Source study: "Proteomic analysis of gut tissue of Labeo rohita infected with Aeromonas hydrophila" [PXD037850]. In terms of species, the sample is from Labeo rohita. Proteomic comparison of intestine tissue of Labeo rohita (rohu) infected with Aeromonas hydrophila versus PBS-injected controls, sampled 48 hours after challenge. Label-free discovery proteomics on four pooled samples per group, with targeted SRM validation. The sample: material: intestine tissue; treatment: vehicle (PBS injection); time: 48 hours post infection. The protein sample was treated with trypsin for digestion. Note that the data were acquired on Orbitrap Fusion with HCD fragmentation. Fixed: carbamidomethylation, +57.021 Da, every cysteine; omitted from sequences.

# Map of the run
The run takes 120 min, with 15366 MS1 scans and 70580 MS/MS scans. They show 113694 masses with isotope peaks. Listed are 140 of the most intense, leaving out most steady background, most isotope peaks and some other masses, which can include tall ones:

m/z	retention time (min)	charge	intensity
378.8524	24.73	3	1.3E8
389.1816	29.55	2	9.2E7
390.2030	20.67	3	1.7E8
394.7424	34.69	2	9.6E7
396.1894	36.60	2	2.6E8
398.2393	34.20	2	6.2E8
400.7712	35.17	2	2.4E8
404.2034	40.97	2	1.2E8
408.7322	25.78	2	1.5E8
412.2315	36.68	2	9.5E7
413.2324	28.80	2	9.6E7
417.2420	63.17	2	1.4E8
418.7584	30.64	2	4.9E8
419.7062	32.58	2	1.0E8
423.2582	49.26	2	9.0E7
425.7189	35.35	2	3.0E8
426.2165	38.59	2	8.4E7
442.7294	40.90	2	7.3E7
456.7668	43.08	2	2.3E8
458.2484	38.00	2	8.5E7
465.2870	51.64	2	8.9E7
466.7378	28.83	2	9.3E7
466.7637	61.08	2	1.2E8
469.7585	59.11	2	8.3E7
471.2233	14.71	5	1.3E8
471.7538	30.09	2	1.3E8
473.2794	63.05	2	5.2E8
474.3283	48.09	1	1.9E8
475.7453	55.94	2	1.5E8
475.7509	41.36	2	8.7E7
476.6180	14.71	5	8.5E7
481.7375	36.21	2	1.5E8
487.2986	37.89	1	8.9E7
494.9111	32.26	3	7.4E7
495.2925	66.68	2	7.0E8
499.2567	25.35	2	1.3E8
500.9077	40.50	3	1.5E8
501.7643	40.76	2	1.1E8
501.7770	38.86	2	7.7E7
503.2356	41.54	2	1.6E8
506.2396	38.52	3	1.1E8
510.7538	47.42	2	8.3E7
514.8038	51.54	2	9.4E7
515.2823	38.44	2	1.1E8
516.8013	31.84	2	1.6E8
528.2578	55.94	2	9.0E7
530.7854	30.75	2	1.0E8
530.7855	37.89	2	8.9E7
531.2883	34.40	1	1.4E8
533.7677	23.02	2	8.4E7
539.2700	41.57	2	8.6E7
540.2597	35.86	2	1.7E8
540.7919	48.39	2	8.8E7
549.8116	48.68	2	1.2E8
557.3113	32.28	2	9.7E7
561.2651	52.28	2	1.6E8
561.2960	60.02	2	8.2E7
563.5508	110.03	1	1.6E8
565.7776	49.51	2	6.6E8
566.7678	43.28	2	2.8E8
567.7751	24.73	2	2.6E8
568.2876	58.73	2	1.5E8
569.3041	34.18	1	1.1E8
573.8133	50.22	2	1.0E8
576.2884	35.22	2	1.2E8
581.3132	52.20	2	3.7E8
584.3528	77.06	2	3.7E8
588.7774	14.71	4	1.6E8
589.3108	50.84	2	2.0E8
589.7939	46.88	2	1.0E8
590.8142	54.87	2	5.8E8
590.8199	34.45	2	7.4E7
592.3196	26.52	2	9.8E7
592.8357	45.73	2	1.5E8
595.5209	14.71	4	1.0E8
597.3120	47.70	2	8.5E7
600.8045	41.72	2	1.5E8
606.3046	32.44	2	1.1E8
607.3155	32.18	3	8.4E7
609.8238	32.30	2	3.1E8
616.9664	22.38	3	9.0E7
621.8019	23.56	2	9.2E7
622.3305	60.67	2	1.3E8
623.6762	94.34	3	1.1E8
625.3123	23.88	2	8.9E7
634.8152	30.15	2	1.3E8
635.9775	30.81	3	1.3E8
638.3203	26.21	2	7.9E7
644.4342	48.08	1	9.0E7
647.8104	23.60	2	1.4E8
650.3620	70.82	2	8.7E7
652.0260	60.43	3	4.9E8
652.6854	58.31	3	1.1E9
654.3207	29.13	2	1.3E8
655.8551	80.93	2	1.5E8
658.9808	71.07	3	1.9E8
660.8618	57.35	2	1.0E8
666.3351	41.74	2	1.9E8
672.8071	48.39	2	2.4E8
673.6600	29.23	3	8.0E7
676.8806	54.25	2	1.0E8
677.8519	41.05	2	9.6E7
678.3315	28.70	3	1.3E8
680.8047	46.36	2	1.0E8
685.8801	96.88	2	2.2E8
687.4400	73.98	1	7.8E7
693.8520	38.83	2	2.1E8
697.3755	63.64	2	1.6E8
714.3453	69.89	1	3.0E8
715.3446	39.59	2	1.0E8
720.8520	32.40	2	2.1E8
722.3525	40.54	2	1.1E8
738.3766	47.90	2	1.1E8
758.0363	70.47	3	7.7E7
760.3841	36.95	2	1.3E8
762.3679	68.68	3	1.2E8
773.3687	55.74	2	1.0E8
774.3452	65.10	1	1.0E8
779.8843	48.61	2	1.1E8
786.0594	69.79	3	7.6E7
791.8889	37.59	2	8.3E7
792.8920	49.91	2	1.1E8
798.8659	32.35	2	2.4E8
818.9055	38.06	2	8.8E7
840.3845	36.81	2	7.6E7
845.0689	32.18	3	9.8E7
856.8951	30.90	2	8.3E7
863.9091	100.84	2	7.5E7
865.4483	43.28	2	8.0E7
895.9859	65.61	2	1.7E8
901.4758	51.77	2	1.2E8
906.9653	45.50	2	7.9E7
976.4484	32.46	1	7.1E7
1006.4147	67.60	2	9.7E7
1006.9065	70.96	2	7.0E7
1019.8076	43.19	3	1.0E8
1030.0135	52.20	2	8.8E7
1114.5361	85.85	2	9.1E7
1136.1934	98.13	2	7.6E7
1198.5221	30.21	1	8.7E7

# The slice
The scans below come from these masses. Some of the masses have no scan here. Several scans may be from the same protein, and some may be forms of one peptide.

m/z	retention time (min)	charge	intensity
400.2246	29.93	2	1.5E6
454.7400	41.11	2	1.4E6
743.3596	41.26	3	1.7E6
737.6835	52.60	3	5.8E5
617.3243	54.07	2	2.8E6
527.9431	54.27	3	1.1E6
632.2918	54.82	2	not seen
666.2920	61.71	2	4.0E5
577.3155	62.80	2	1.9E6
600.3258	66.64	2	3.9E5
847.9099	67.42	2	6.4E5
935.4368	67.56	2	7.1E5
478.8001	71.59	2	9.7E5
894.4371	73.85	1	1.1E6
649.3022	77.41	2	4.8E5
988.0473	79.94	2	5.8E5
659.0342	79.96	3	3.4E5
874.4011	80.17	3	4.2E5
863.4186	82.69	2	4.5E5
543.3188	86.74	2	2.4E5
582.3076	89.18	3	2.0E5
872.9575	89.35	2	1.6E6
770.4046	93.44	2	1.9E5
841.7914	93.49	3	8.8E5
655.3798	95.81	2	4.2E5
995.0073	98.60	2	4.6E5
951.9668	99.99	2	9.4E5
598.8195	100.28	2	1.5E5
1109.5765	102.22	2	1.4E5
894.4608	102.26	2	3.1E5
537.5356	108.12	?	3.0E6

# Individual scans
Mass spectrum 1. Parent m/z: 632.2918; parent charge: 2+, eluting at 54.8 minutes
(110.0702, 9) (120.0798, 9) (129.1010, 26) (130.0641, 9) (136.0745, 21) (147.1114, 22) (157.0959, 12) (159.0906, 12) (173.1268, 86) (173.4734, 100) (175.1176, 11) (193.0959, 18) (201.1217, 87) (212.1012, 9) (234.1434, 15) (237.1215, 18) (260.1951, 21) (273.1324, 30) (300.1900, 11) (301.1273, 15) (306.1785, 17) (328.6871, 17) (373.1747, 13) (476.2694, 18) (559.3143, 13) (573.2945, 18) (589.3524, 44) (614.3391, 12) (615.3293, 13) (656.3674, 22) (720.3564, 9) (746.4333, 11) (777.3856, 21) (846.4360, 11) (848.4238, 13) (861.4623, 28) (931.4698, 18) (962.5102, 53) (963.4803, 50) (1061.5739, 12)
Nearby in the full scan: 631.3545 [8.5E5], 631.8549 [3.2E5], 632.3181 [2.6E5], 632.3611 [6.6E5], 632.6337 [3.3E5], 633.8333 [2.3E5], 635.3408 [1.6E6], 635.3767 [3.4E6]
Potential peptides:
- NWDAGFGGPGASK | 0.99
Matched peaks:
ion	m/z
y1	147.1114
y2	234.1434
y7	573.2945
y8	720.3564
y9	777.3856
y10	848.4238
b2	301.1273
y1-H2O	129.1010
a2	273.1324
F immonium	120.0798
W immonium	159.0906

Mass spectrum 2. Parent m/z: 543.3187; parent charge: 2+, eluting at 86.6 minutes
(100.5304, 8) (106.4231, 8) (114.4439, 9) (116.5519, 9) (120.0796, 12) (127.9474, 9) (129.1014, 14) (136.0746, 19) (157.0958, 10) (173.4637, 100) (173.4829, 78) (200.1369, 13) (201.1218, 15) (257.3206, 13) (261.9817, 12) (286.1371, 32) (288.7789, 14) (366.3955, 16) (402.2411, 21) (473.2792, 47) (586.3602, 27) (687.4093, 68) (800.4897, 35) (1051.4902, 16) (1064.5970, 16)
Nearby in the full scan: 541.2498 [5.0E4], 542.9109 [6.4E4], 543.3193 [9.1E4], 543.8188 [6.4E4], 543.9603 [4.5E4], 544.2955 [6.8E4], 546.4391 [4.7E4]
Potential peptides:
- DGILTLAGLGR | 0.99
Matched peaks:
ion	m/z
y4	402.2411
y5	473.2792
y6	586.3602
y7	687.4093
y8	800.4897
b3	286.1371

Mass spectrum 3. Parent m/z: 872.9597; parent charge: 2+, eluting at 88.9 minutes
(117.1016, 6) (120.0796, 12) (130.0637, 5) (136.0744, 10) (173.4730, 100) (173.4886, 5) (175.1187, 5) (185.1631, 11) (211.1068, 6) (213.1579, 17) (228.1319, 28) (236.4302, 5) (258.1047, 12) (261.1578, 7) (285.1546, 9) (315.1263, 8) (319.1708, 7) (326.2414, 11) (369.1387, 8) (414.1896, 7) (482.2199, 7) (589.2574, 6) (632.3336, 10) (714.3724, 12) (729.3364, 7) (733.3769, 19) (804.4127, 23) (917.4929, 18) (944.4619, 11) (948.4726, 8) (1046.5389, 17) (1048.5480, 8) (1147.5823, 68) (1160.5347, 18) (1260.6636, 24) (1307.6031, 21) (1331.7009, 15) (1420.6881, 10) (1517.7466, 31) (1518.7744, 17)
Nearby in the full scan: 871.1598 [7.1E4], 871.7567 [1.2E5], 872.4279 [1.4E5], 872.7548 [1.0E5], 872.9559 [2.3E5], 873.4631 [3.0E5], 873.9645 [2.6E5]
Potential peptides:
- VQGEAITELATALESGR | 0.99
Matched peaks:
ion	m/z
y1	175.1187
y3	319.1708
y6	632.3336
y7	733.3769
y8	804.4127
y9	917.4929
y10	1046.5389
y11	1147.5823
y12	1260.6636
y13	1331.7009
y15	1517.7466
b2	228.1319
b3	285.1546
b4	414.1896
b2-NH3	211.1068
int(GEA)	258.1047
int(QGE)	315.1263

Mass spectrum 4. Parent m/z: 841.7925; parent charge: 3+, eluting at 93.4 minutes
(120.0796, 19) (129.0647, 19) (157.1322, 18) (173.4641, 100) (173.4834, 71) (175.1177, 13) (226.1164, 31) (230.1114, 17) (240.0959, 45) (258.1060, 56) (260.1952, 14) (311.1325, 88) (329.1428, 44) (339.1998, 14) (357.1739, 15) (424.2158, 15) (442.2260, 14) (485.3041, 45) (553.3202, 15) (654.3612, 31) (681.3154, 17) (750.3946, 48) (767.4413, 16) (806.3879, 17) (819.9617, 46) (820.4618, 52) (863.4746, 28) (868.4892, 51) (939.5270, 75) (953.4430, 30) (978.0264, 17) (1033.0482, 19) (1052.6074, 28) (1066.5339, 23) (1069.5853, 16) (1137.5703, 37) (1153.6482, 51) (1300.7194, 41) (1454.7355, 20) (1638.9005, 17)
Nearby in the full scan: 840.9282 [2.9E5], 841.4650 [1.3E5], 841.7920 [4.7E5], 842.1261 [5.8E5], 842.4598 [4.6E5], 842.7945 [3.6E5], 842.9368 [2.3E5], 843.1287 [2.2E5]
Potential peptides:
- EQALQEVSPQLFTIATLTGHAIR | 0.99
Matched peaks:
ion	m/z
y1	175.1177
y5	553.3202
y6	654.3612
y7	767.4413
y8	868.4892
y9	939.5270
y10	1052.6074
y11	1153.6482
y12	1300.7194
y15	1638.9005
y15++	819.9617
y16++	863.4746
b2	258.1060
b3	329.1428
b4	442.2260
y19-NH3++	1033.0482
b2-H2O	240.0959
b3-H2O	311.1325
b4-H2O	424.2158
b6-H2O	681.3154
a2	230.1114
int(PQ)	226.1164
int(PQL)	339.1998
int(QEV)	357.1739
F immonium	120.0796
y15++ 13C	820.4618
Likely also present: TQGFLALFSGDTGEIK [z=2] - y2 260.1952, y9 953.4430, y10 1066.5339, y11 1137.5703, y14 1454.7355

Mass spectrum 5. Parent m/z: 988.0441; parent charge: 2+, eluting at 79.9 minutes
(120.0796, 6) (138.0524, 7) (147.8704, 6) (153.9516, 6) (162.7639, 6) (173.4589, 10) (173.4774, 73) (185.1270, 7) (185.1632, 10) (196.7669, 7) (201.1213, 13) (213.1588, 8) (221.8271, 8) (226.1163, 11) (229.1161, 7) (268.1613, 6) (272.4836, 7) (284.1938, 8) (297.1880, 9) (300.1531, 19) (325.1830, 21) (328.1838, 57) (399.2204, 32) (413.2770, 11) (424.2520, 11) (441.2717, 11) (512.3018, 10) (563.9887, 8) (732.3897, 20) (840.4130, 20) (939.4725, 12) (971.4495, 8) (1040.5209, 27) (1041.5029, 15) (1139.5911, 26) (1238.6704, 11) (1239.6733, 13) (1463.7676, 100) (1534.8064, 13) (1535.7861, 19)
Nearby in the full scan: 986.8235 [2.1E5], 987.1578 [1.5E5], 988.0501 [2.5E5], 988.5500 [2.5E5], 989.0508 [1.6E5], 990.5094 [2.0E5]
Potential peptides:
- VIDIAPGAVVTVTTGSGVYR | 0.90
Matched peaks:
ion	m/z
y8	840.4130
y9	939.4725
y10	1040.5209
y11	1139.5911
y12	1238.6704
y15	1463.7676
y15++	732.3897
y16	1534.8064
b2	213.1588
b3	328.1838
b4	441.2717
b5	512.3018
a2	185.1632
int(IA)	185.1270
int(VT)	201.1213
int(APG)	226.1163
int(ID)	229.1161
int(DIA)	300.1531
int(PGAV)	325.1830
int(PGAVV)	424.2520
y12 13C	1239.6733

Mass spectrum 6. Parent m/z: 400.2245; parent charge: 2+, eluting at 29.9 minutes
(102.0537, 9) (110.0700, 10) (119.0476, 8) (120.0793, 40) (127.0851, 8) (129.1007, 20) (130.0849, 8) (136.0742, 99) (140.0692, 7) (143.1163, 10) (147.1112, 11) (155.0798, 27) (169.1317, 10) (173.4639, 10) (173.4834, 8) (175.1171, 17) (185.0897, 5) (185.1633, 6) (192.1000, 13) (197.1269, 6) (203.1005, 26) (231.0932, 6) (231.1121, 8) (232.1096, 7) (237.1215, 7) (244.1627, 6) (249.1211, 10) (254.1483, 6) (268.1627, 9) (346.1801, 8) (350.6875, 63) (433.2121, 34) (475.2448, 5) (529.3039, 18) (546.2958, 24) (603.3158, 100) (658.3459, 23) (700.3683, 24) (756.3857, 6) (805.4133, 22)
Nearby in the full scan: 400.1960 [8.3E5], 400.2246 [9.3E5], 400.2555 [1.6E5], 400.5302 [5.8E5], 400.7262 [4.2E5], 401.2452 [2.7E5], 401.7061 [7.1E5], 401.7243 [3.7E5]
Potential peptides:
- VPGLSGNR | 0.99
Matched peaks:
ion	m/z
y1	175.1171
y3	346.1801
y4	433.2121
y5	546.2958
y6	603.3158
y7	700.3683
y7++	350.6875
b2	197.1269
b3	254.1483
a2	169.1317
int(PGL)	268.1627

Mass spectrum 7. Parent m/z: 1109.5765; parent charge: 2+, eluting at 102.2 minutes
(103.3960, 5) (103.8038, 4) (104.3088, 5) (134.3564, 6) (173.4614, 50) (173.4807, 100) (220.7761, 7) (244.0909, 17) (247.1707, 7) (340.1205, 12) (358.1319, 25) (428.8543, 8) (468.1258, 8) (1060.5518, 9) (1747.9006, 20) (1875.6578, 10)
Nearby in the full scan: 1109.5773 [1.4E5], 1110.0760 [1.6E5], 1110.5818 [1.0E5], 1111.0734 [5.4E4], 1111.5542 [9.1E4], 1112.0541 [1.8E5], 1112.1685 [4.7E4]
Potential peptides:
- ENNIPFTVMISNVQELLEK | 0.60
Matched peaks:
ion	m/z
y15	1747.9006
b2	244.0909
b3	358.1319
b3-H2O	340.1205

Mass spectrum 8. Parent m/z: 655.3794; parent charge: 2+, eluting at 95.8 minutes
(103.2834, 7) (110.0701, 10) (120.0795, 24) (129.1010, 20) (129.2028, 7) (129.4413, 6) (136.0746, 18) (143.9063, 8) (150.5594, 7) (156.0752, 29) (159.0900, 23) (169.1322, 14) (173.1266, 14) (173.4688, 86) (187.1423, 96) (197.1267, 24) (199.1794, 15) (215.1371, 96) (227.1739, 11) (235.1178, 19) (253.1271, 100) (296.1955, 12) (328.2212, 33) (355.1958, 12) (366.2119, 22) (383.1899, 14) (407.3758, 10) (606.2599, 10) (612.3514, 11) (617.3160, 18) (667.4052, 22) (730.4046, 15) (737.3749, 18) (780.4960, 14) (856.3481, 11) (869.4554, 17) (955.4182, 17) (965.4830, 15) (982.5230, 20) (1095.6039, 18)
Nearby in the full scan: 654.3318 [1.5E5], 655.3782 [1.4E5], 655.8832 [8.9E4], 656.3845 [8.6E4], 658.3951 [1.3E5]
Potential peptides:
- TLLLEQFVLPH | 0.99
Matched peaks:
ion	m/z
y1	156.0752
y2	253.1271
y3	366.2119
y5	612.3514
y7	869.4554
y8	982.5230
y9	1095.6039
b2	215.1371
b3	328.2212
y2-H2O	235.1178
y8-NH3	965.4830
b2-H2O	197.1267
a2	187.1423
int(LL-CO)	199.1794
int(LL)	227.1739
H immonium	110.0701
F immonium	120.0795

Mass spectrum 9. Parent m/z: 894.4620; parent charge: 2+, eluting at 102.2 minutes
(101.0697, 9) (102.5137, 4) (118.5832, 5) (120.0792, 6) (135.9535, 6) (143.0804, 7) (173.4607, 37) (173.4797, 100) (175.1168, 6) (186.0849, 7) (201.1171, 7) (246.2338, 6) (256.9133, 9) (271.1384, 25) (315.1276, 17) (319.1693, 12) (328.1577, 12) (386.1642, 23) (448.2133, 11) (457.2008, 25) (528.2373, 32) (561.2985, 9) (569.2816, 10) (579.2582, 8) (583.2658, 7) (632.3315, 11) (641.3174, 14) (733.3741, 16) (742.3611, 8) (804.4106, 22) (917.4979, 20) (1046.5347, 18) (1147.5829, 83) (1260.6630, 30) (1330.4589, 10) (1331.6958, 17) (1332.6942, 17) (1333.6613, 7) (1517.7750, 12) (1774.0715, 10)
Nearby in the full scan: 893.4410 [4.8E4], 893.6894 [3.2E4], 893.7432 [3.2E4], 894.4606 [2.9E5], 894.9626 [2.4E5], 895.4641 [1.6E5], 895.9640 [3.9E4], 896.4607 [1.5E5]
Compared with scan 3, the neutral mass is about 43.00 Da heavier. Shared peaks include scan 3's y7, y8, y9, y10, y11, y12, y13 and y15. Shifted by that mass: that scan's b2 to 271.1384, b3 to 328.1577, b4 to 457.2008.
Potential peptides:
- [Carbamyl]-VQGEAITELATALESGR | 0.90
Matched peaks:
ion	m/z
y1	175.1168
y3	319.1693
y4	448.2133
y5	561.2985
y6	632.3315
y7	733.3741
y8	804.4106
y9	917.4979
y10	1046.5347
y11	1147.5829
y12	1260.6630
y13	1331.6958
y15	1517.7750
b1	143.0804
b2	271.1384
b3	328.1577
b4	457.2008
b5	528.2373
b6	641.3174
b7	742.3611
int(QG)	186.0849
int(QGE)	315.1276
int(QGEA)	386.1642
Q immonium	101.0697
y13 13C	1332.6942

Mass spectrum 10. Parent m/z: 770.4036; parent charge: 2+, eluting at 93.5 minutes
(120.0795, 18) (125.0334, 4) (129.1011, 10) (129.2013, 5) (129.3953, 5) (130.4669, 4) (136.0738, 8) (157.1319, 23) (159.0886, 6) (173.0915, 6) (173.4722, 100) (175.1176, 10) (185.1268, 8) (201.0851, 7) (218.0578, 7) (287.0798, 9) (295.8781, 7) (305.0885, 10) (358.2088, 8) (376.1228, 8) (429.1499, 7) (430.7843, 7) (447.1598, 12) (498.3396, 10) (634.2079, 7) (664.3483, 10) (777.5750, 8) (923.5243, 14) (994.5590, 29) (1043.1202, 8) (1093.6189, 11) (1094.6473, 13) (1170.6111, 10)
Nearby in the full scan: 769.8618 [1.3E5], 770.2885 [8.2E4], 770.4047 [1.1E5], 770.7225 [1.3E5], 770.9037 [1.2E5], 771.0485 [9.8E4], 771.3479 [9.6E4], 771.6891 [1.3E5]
Potential peptides:
- CGSAAVAGFFQILAK | 0.90
Matched peaks:
ion	m/z
y8	923.5243
y9	994.5590
y10	1093.6189
b2	218.0578
b3	305.0885
b4	376.1228
b5	447.1598
y1-H2O	129.1011
b3-H2O	287.0798
b5-H2O	429.1499
F immonium	120.0795

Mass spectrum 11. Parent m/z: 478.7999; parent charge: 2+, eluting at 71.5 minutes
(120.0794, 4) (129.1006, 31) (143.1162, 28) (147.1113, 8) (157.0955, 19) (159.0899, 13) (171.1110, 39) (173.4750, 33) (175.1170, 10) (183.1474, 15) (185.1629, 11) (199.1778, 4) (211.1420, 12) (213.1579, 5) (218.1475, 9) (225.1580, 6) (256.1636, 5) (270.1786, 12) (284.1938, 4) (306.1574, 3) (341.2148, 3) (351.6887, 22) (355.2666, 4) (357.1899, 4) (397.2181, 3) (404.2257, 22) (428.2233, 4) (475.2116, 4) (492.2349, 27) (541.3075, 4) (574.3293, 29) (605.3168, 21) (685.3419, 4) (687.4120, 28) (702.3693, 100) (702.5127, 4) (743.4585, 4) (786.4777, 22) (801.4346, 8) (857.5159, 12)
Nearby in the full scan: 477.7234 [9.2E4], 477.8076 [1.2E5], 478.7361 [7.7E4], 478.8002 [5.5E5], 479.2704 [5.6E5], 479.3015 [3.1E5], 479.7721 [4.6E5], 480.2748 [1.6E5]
Potential peptides:
- VAVLGIWAK | 0.99
Matched peaks:
ion	m/z
y1	147.1113
y2	218.1475
y3	404.2257
y5	574.3293
y6	687.4120
y7	786.4777
y8	857.5159
b2	171.1110
b3	270.1786
y1-H2O	129.1006
a2	143.1162
int(AVL)	284.1938
int(AVLG)	341.2148
int(GIW)	357.1899
int(GIWA)	428.2233
W immonium	159.0899
Likely also present: GVVPLWMR [z=2] - b2 157.0955, y1 175.1170, b3 256.1636, y2 306.1574, y3 492.2349, y4 605.3168, y5 702.3693, y6 801.4346

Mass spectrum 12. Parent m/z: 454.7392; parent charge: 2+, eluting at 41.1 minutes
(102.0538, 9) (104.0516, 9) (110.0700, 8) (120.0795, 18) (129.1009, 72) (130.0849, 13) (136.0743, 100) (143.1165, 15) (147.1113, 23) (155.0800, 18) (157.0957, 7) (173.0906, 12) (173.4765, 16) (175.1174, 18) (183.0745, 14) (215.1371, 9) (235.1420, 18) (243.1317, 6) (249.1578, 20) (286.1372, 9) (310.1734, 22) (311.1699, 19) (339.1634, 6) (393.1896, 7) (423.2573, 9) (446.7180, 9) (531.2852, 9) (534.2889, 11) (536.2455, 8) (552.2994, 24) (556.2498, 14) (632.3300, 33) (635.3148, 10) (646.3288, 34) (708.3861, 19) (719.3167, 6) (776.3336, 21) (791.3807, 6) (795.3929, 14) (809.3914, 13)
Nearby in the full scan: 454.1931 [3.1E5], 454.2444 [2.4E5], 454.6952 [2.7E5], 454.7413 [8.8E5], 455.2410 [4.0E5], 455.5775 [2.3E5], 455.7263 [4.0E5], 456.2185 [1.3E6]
Potential peptides:
- EAGVELYK | 0.95
Matched peaks:
ion	m/z
y1	147.1113
y2	310.1734
y3	423.2573
y4	552.2994
y6	708.3861
y1-H2O	129.1009
y1-NH3	130.0849
y4-H2O	534.2889
b2-H2O	183.0745
b4-H2O	339.1634
a1	102.0538
a2	173.0906
int(GVE)	286.1372
Y immonium	136.0743

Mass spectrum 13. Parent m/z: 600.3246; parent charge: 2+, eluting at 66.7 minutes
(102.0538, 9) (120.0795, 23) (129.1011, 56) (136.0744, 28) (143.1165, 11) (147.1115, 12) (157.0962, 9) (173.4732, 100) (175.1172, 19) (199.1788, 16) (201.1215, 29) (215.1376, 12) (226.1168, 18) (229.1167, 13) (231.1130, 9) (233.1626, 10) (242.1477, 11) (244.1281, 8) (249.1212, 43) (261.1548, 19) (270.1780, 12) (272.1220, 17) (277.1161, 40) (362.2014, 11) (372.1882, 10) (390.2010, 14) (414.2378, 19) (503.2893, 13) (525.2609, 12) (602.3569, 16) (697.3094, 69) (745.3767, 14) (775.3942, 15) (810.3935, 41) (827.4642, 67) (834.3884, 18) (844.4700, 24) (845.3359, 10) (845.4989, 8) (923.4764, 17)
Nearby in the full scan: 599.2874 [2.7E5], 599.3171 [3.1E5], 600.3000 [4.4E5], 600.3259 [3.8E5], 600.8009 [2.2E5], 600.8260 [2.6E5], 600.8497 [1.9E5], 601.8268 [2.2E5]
Potential peptides: no peptide assigned

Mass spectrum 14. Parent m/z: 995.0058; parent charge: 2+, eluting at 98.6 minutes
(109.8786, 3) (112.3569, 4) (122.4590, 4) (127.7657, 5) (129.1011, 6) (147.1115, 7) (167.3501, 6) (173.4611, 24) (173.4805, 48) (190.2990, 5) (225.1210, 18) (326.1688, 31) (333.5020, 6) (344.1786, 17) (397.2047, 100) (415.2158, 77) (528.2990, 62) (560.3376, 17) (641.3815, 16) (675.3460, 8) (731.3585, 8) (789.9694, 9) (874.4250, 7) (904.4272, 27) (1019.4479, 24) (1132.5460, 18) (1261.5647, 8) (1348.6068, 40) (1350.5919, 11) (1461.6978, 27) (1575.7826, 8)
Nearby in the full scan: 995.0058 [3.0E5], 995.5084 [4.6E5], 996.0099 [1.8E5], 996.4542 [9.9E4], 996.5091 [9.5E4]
Potential peptides:
- [Acetyl]-SLTAILSEIDGGDDKGVEK | 0.99
Matched peaks:
ion	m/z
y1	147.1115
y5	560.3376
y9	904.4272
y10	1019.4479
y11	1132.5460
y12	1261.5647
y13	1348.6068
y14	1461.6978
y14++	731.3585
b3	344.1786
b4	415.2158
b5	528.2990
b6	641.3815
y1-H2O	129.1011
b2-H2O	225.1210
b3-H2O	326.1688
b4-H2O	397.2047

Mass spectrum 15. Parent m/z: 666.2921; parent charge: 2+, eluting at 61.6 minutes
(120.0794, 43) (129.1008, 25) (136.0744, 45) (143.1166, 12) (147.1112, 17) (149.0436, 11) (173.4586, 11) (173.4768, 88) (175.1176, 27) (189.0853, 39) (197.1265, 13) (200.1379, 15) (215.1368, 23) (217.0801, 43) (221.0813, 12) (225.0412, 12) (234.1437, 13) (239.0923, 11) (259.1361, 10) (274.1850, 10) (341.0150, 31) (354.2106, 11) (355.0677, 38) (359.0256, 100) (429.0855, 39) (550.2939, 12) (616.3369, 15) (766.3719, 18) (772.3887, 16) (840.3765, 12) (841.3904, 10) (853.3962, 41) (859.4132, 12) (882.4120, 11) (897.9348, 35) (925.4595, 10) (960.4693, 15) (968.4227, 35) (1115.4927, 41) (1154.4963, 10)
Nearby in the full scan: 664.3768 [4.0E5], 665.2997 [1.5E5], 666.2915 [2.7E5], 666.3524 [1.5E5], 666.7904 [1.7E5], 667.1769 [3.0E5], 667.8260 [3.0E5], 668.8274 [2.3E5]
Potential peptides:
- SEFDSSEFEVR | 0.99
Matched peaks:
ion	m/z
y1	175.1176
y2	274.1850
y4	550.2939
y6	766.3719
y7	853.3962
y8	968.4227
y9	1115.4927
b2	217.0801
a2	189.0853
F immonium	120.0794

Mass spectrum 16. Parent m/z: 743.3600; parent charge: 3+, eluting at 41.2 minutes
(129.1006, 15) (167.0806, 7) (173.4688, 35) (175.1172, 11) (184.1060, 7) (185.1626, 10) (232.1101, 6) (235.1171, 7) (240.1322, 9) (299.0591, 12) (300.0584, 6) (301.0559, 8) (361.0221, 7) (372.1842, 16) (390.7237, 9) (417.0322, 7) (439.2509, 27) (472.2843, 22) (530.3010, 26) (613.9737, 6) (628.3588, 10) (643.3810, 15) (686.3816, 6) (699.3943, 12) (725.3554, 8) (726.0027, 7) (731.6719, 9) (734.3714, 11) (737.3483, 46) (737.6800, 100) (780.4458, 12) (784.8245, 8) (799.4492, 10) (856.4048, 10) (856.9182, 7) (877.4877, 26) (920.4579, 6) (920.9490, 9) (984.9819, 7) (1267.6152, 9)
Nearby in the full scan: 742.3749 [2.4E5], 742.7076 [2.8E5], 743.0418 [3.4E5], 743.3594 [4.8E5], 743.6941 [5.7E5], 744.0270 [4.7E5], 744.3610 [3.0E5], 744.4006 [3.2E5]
Potential peptides:
- QMEKDETVSESSPHIANIGR | 0.99
Matched peaks:
ion	m/z
y1	175.1172
y5	530.3010
y6	643.3810
y7	780.4458
y7++	390.7237
y8	877.4877
y8++	439.2509
y12	1267.6152
y14++	734.3714
y16++	856.4048
y17++	920.4579
y17+++	613.9737
y18++	984.9819
y14-H2O++	725.3554
b14-NH3++	784.8245
a2	232.1101
precursor-H2O+++	737.3483
precursor-NH3+++	737.6800
int(PH)	235.1171

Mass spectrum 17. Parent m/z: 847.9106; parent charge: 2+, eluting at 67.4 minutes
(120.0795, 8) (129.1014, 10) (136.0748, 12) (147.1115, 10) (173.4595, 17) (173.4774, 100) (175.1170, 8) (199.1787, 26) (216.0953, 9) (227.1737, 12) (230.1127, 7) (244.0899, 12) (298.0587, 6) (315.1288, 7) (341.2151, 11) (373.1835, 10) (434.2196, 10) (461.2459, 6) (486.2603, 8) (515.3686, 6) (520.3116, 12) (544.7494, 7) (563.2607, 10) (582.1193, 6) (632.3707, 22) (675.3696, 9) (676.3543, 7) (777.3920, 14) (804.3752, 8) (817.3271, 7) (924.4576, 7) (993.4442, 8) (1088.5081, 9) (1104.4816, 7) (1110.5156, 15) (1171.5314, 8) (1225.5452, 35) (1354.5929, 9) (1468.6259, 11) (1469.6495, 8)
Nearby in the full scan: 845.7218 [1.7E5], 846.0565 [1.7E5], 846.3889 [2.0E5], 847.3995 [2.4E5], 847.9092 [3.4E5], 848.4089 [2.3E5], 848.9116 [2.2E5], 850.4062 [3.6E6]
Potential peptides:
- LLNEN[Deamidated]GEFTIETEGK | 0.99
Matched peaks:
ion	m/z
y1	147.1115
y4	434.2196
y5	563.2607
y7	777.3920
y8	924.4576
y10	1110.5156
y11	1225.5452
y12	1354.5929
y13	1468.6259
b2	227.1737
b3	341.2151
y1-H2O	129.1014
a2	199.1787
F immonium	120.0795

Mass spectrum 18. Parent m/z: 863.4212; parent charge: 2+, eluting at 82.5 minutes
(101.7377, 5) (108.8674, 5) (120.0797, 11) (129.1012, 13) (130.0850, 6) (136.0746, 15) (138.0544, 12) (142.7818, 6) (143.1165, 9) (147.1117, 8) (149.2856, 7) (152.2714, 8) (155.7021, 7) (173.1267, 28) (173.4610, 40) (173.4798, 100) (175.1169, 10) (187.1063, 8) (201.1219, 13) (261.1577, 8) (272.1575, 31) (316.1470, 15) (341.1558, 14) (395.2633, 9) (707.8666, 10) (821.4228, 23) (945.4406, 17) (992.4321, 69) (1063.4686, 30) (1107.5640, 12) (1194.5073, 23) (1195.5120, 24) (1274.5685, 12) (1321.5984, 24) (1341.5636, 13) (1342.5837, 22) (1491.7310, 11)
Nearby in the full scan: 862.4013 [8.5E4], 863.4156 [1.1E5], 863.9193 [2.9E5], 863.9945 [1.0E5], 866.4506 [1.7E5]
Potential peptides:
- TGLLFMAPENGEGFSR | 0.90
Matched peaks:
ion	m/z
y1	175.1169
y9	992.4321
y10	1063.4686
y11	1194.5073
y12	1341.5636
b3	272.1575
F immonium	120.0797
y11 13C	1195.5120

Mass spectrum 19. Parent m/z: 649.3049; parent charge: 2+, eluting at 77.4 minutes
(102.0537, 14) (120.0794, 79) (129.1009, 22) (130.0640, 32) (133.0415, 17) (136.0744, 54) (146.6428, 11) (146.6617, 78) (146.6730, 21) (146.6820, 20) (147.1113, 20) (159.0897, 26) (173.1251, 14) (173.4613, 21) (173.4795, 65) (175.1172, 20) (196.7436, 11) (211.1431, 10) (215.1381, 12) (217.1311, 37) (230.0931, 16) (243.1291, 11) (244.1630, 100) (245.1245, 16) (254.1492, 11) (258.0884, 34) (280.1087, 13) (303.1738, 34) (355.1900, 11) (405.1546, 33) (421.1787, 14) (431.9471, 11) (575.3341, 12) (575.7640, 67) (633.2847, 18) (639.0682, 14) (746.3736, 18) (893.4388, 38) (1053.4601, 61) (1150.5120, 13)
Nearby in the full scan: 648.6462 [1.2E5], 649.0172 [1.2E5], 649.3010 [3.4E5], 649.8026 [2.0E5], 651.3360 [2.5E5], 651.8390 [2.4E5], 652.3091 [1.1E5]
Potential peptides:
- FPCFIEMEPK | 0.99
Matched peaks:
ion	m/z
y1	147.1113
y2	244.1630
y5	633.2847
y6	746.3736
y7	893.4388
y8	1053.4601
y9	1150.5120
y9++	575.7640
b2	245.1245
b3	405.1546
y1-H2O	129.1009
y3-H2O	355.1900
a2	217.1311
int(IE-CO)	215.1381
int(PC-CO)	230.0931
int(IE)	243.1291
int(PC)	258.0884
E immonium	102.0537
F immonium	120.0794
C(cam) immonium	133.0415

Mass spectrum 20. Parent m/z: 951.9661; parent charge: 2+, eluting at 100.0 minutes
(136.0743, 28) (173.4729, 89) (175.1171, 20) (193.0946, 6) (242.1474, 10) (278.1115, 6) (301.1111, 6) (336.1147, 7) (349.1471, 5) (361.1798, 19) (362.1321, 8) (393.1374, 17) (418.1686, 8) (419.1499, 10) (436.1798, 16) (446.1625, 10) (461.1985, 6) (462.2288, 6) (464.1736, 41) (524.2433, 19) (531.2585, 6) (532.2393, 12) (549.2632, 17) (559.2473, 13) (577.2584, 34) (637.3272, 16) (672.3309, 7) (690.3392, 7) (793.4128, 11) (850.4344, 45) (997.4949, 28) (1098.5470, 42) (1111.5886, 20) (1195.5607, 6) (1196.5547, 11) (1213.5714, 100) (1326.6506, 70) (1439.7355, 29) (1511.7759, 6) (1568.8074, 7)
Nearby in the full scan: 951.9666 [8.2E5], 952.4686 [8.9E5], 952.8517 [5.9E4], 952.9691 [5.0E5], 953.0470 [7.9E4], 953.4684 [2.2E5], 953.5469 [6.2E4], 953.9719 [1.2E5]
Potential peptides:
- DGYGALIDTFGGVLYADR | 0.99
Matched peaks:
ion	m/z
y1	175.1171
y3	361.1798
y4	524.2433
y5	637.3272
y7	793.4128
y8	850.4344
y9	997.4949
y10	1098.5470
y11	1213.5714
y12	1326.6506
y13	1439.7355
b3	336.1147
b4	393.1374
b5	464.1736
b6	577.2584
b7	690.3392
y11-H2O	1195.5607
y11-NH3	1196.5547
b5-H2O	446.1625
b6-H2O	559.2473
b7-H2O	672.3309
a5	436.1798
a6	549.2632
int(GAL)	242.1474
int(GYG)	278.1115
int(GYGA)	349.1471
Y immonium	136.0743

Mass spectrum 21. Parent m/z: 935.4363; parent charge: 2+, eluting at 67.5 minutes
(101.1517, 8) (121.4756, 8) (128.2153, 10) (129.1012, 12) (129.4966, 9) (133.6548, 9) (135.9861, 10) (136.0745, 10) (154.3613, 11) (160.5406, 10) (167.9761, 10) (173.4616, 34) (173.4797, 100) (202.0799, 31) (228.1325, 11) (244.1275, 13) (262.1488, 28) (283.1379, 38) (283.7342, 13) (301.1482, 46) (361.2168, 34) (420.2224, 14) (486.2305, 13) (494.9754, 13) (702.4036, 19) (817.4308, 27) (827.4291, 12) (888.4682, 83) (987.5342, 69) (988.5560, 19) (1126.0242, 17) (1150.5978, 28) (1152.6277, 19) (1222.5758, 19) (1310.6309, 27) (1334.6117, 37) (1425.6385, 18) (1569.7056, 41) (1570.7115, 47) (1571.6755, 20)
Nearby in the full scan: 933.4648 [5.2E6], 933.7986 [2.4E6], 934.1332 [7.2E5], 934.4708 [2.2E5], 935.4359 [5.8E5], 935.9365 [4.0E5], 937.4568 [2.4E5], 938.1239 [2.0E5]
Potential peptides:
- NSVGSDCYVADELVVSR | 0.99
Matched peaks:
ion	m/z
y2	262.1488
y3	361.2168
y6	702.4036
y7	817.4308
y8	888.4682
y9	987.5342
y10	1150.5978
y11	1310.6309
y12	1425.6385
y14	1569.7056
b2	202.0799
b3	301.1482
b3-H2O	283.1379
int(SVG)	244.1275
Y immonium	136.0745
y14 13C	1570.7115

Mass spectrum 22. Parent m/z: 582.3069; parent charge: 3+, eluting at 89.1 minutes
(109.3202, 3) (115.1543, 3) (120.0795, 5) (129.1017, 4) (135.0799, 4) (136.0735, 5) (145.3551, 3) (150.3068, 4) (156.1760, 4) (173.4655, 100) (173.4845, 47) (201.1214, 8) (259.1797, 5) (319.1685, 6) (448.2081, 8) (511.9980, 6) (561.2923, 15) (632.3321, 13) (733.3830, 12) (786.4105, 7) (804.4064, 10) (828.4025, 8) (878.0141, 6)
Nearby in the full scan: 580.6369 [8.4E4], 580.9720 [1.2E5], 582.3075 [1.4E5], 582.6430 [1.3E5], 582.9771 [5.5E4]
Same neutral mass as scan 3, at another charge and at about the same time. Shared peaks include scan 3's y3, y6, y7 and y8.
Potential peptides:
- VQGEAITELATALESGR | 0.90
Matched peaks:
ion	m/z
y3	319.1685
y4	448.2081
y5	561.2923
y6	632.3321
y7	733.3830
y8	804.4064
b8	828.4025
y8-H2O	786.4105

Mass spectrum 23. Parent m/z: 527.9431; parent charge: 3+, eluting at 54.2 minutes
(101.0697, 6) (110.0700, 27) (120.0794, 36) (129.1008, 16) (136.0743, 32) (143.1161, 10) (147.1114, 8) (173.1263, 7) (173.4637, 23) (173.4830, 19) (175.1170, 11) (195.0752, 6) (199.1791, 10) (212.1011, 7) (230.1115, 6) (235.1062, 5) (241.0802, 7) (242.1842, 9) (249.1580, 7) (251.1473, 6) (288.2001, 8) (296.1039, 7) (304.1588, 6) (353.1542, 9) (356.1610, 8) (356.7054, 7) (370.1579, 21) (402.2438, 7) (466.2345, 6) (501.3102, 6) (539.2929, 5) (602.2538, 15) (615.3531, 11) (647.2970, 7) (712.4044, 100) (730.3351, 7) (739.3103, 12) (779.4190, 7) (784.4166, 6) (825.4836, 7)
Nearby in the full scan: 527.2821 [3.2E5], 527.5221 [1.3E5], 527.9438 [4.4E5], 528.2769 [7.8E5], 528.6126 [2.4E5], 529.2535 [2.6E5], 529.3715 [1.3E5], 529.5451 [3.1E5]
Potential peptides:
- QEFSQHIPNVNLR | 0.99
Matched peaks:
ion	m/z
y1	175.1170
y2	288.2001
y3	402.2438
y4	501.3102
y5	615.3531
y6	712.4044
y6++	356.7054
y7	825.4836
b2-NH3	241.0802
b5-H2O	602.2538
b6-H2O	739.3103
b6-H2O++	370.1579
a1	101.0697
a2	230.1115
int(PN)	212.1011
int(FS)	235.1062
int(HI)	251.1473
int(SQH)	353.1542
int(SQHI)	466.2345
H immonium	110.0700
F immonium	120.0794

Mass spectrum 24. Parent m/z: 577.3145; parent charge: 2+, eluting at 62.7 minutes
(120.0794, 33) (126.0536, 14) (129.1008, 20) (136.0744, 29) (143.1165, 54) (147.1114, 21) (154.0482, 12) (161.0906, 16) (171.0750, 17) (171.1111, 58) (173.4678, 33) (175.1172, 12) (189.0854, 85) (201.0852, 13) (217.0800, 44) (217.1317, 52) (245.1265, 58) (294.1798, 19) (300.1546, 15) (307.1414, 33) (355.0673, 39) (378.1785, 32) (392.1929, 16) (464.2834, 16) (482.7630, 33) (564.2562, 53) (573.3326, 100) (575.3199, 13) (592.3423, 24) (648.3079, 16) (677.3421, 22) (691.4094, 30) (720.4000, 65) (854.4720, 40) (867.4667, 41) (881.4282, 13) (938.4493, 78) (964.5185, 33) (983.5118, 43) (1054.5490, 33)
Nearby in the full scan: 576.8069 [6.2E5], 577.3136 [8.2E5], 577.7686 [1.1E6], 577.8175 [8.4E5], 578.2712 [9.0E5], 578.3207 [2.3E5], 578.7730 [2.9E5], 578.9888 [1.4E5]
Potential peptides:
- VAEYVQAVFK | 0.99
Matched peaks:
ion	m/z
y1	147.1114
y2	294.1798
y4	464.2834
y5	592.3423
y6	691.4094
y7	854.4720
y8	983.5118
y9	1054.5490
b2	171.1111
b3	300.1546
y1-H2O	129.1008
y5-NH3	575.3199
a2	143.1165
F immonium	120.0794
Y immonium	136.0744
Likely also present: SEGGFIWACK [z=2] - b2 217.0800, y2 307.1414, y3 378.1785, y4 564.2562, y5 677.3421, y7 881.4282, y8 938.4493

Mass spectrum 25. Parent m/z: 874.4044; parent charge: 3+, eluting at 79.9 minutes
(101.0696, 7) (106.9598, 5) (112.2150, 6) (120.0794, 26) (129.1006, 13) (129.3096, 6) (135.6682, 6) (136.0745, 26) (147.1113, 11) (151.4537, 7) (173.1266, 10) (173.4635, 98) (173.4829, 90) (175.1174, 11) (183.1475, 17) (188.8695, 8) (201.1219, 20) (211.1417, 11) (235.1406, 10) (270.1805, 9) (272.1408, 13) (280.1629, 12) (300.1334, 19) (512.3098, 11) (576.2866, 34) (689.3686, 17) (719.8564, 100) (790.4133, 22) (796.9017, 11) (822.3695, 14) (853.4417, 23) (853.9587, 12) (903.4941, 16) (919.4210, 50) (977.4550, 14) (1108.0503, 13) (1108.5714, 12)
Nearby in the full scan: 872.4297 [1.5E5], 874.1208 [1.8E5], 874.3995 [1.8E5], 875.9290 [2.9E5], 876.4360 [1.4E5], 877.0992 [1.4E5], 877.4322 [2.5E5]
Potential peptides: unidentified

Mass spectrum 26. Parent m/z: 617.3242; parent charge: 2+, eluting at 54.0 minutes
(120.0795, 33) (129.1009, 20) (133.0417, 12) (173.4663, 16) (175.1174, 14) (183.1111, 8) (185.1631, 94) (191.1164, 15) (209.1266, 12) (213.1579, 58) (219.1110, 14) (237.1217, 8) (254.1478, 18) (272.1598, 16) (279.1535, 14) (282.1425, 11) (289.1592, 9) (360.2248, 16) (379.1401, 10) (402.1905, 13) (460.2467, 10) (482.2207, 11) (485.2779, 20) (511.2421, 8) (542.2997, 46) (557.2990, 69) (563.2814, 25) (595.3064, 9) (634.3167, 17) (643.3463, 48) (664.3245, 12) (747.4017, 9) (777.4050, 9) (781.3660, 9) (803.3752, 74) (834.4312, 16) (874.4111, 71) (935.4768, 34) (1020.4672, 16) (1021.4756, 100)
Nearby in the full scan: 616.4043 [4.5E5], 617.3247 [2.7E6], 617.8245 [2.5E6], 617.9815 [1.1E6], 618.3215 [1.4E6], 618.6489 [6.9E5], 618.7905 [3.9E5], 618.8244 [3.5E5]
Potential peptides:
- LVFACTGPVNR | 0.99
Matched peaks:
ion	m/z
y1	175.1174
y2	289.1592
y4	485.2779
y5	542.2997
y6	643.3463
y7	803.3752
y7++	402.1905
y8	874.4111
y9	1021.4756
y9++	511.2421
b2	213.1579
b3	360.2248
a2	185.1631
int(FA-CO)	191.1164
int(FA)	219.1110
int(GPV)	254.1478
int(FAC)	379.1401
F immonium	120.0795
C(cam) immonium	133.0417

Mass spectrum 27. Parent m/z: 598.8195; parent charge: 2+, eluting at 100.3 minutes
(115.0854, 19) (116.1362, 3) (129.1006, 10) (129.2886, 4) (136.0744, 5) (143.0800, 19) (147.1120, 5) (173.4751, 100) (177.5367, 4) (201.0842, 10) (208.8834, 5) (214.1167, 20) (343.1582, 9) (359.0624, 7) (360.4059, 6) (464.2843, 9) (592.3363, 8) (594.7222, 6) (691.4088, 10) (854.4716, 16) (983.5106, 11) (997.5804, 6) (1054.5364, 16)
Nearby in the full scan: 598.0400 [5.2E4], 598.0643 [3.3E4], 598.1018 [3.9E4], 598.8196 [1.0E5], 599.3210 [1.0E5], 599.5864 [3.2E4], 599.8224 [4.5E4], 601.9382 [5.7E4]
Against scan 24, the neutral mass is about 43.01 Da heavier. Shared peaks include scan 24's y1, y4, y5, y6, y7, y8 and y9. Moved by the same mass: that scan's b2 to 214.1167, b3 to 343.1582.
Potential peptides:
- [Carbamyl]-VAEYVQAVFK | 0.85
Matched peaks:
ion	m/z
y1	147.1120
y4	464.2843
y5	592.3363
y6	691.4088
y7	854.4716
y8	983.5106
y9	1054.5364
b1	143.0800
b2	214.1167
b3	343.1582
y1-H2O	129.1006
a1	115.0854
int(AE)	201.0842
Y immonium	136.0744

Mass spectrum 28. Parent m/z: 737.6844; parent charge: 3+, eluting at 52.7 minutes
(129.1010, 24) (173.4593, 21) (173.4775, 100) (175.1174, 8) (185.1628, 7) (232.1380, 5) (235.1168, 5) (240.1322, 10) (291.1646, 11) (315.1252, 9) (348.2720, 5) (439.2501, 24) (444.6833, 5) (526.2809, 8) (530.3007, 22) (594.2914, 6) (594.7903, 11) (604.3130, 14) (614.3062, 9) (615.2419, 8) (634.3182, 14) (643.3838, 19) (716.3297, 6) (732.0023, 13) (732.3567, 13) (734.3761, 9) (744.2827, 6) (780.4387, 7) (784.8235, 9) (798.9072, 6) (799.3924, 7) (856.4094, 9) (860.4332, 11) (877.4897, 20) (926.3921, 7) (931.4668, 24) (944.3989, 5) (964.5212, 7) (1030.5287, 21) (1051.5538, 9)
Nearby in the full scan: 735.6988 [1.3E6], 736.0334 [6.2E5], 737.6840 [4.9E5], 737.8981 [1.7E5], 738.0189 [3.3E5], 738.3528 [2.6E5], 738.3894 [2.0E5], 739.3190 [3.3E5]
Compared with scan 16, the neutral mass is about 17.03 Da lighter. Recurring here: that scan's y1, y5, y6, y7, y8, y8++, y14++ and y16++.
Potential peptides:
- [Gln->pyro-Glu]-QMEKDETVSESSPHIANIGR | 0.99
Matched peaks:
ion	m/z
y1	175.1174
y2	232.1380
y5	530.3007
y6	643.3838
y7	780.4387
y8	877.4897
y8++	439.2501
y9	964.5212
y10	1051.5538
y10++	526.2809
y12++	634.3182
y14++	734.3761
y16++	856.4094
b5	615.2419
b6	744.2827
b8	944.3989
b14++	784.8235
b8-H2O	926.3921
precursor-NH3+++	732.0023
int(PH)	235.1168
Likely also present: STGSIVAQQPFGGAR [z=2] - y6 604.3130, y8 860.4332, y9 931.4668, y10 1030.5287

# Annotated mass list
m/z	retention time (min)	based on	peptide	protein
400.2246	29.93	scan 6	VPGLSGNR	Cytosol aminopeptidase domain-containing protein (A0ABQ8MF17)
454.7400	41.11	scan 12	EAGVELYK	Peroxisomal sarcosine oxidase (A0A498M041)
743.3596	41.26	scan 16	QMEKDETVSESSPHIANIGR	F-actin-capping protein subunit beta (A0A498MUC6)
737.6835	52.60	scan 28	[Gln->pyro-Glu]-QMEKDETVSESSPHIANIGR	F-actin-capping protein subunit beta (A0A498MUC6)
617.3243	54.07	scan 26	LVFACTGPVNR	Cytosol aminopeptidase domain-containing protein (A0ABQ8MF17)
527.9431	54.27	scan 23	QEFSQHIPNVNLR	Peroxisomal sarcosine oxidase (A0A498M041)
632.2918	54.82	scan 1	NWDAGFGGPGASK	Carboxypeptidase A2 (A0ABQ8LDF9)
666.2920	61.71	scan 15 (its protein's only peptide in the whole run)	SEFDSSEFEVR	Sorting nexin-7 isoform X1 (A0A498NDM4) (rests on one peptide)
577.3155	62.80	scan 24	VAEYVQAVFK	Cytosol aminopeptidase domain-containing protein (A0ABQ8MF17)
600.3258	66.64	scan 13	unlabelled	-
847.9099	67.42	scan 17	LLNEN[Deamidated]GEFTIETEGK	Glycine--tRNA ligase (A0ABQ8LE74)
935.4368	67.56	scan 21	NSVGSDCYVADELVVSR	Cytosol aminopeptidase domain-containing protein (A0ABQ8MF17)
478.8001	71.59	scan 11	VAVLGIWAK	Cytosol aminopeptidase domain-containing protein (A0ABQ8MF17)
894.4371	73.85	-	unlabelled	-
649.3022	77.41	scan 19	FPCFIEMEPK	Peroxisomal sarcosine oxidase (A0A498M041)
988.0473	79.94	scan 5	VIDIAPGAVVTVTTGSGVYR	Peroxisomal sarcosine oxidase (A0A498M041)
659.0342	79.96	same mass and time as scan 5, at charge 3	VIDIAPGAVVTVTTGSGVYR	Peroxisomal sarcosine oxidase (A0A498M041)
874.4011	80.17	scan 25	unlabelled	-
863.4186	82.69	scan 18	TGLLFMAPENGEGFSR	Peroxisomal sarcosine oxidase (A0A498M041)
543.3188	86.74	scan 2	DGILTLAGLGR	Synembryn (A0A498MMS1)
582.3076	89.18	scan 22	VQGEAITELATALESGR	Cytosol aminopeptidase domain-containing protein (A0ABQ8MF17)
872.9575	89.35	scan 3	VQGEAITELATALESGR	Cytosol aminopeptidase domain-containing protein (A0ABQ8MF17)
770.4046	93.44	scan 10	CGSAAVAGFFQILAK	Cytosol aminopeptidase domain-containing protein (A0ABQ8MF17)
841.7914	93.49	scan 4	EQALQEVSPQLFTIATLTGHAIR	Cytosol aminopeptidase domain-containing protein (A0ABQ8MF17)
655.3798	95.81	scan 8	TLLLEQFVLPH	Peroxisomal sarcosine oxidase (A0A498M041)
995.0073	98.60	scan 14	[Acetyl]-SLTAILSEIDGGDDKGVEK	Synembryn (A0A498MMS1)
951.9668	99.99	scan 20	DGYGALIDTFGGVLYADR	Peroxisomal sarcosine oxidase (A0A498M041)
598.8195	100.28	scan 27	[Carbamyl]-VAEYVQAVFK	Cytosol aminopeptidase domain-containing protein (A0ABQ8MF17)
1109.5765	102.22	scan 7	ENNIPFTVMISNVQELLEK (uncertain)	Carboxypeptidase A2 (A0ABQ8LDF9), if the peptide is right
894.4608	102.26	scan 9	[Carbamyl]-VQGEAITELATALESGR	Cytosol aminopeptidase domain-containing protein (A0ABQ8MF17)
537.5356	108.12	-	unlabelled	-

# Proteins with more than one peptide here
- Scans 2 and 14: 2 peptides of Synembryn (ROHU_026461, A0A498MMS1). These scans cover residues 2-20 and 87-97 of its 294 residues.
- Scans 3, 4, 6, 9, 10, 11, 21, 22, 24, 26 and 27: 8 peptides of Cytosol aminopeptidase domain-containing protein (H4Q32_007057, A0ABQ8MF17). These scans cover residues 84-102, 170-178, 181-197, 216-225, 309-323, 340-356 and 383-405 of its 534 residues.
- Scans 5, 8, 12, 18, 19, 20 and 23: 7 peptides of Peroxisomal sarcosine oxidase (ROHU_009153, A0A498M041). These scans cover residues 97-107, 145-152, 154-169, 187-217, 239-258 and 307-316 of its 453 residues.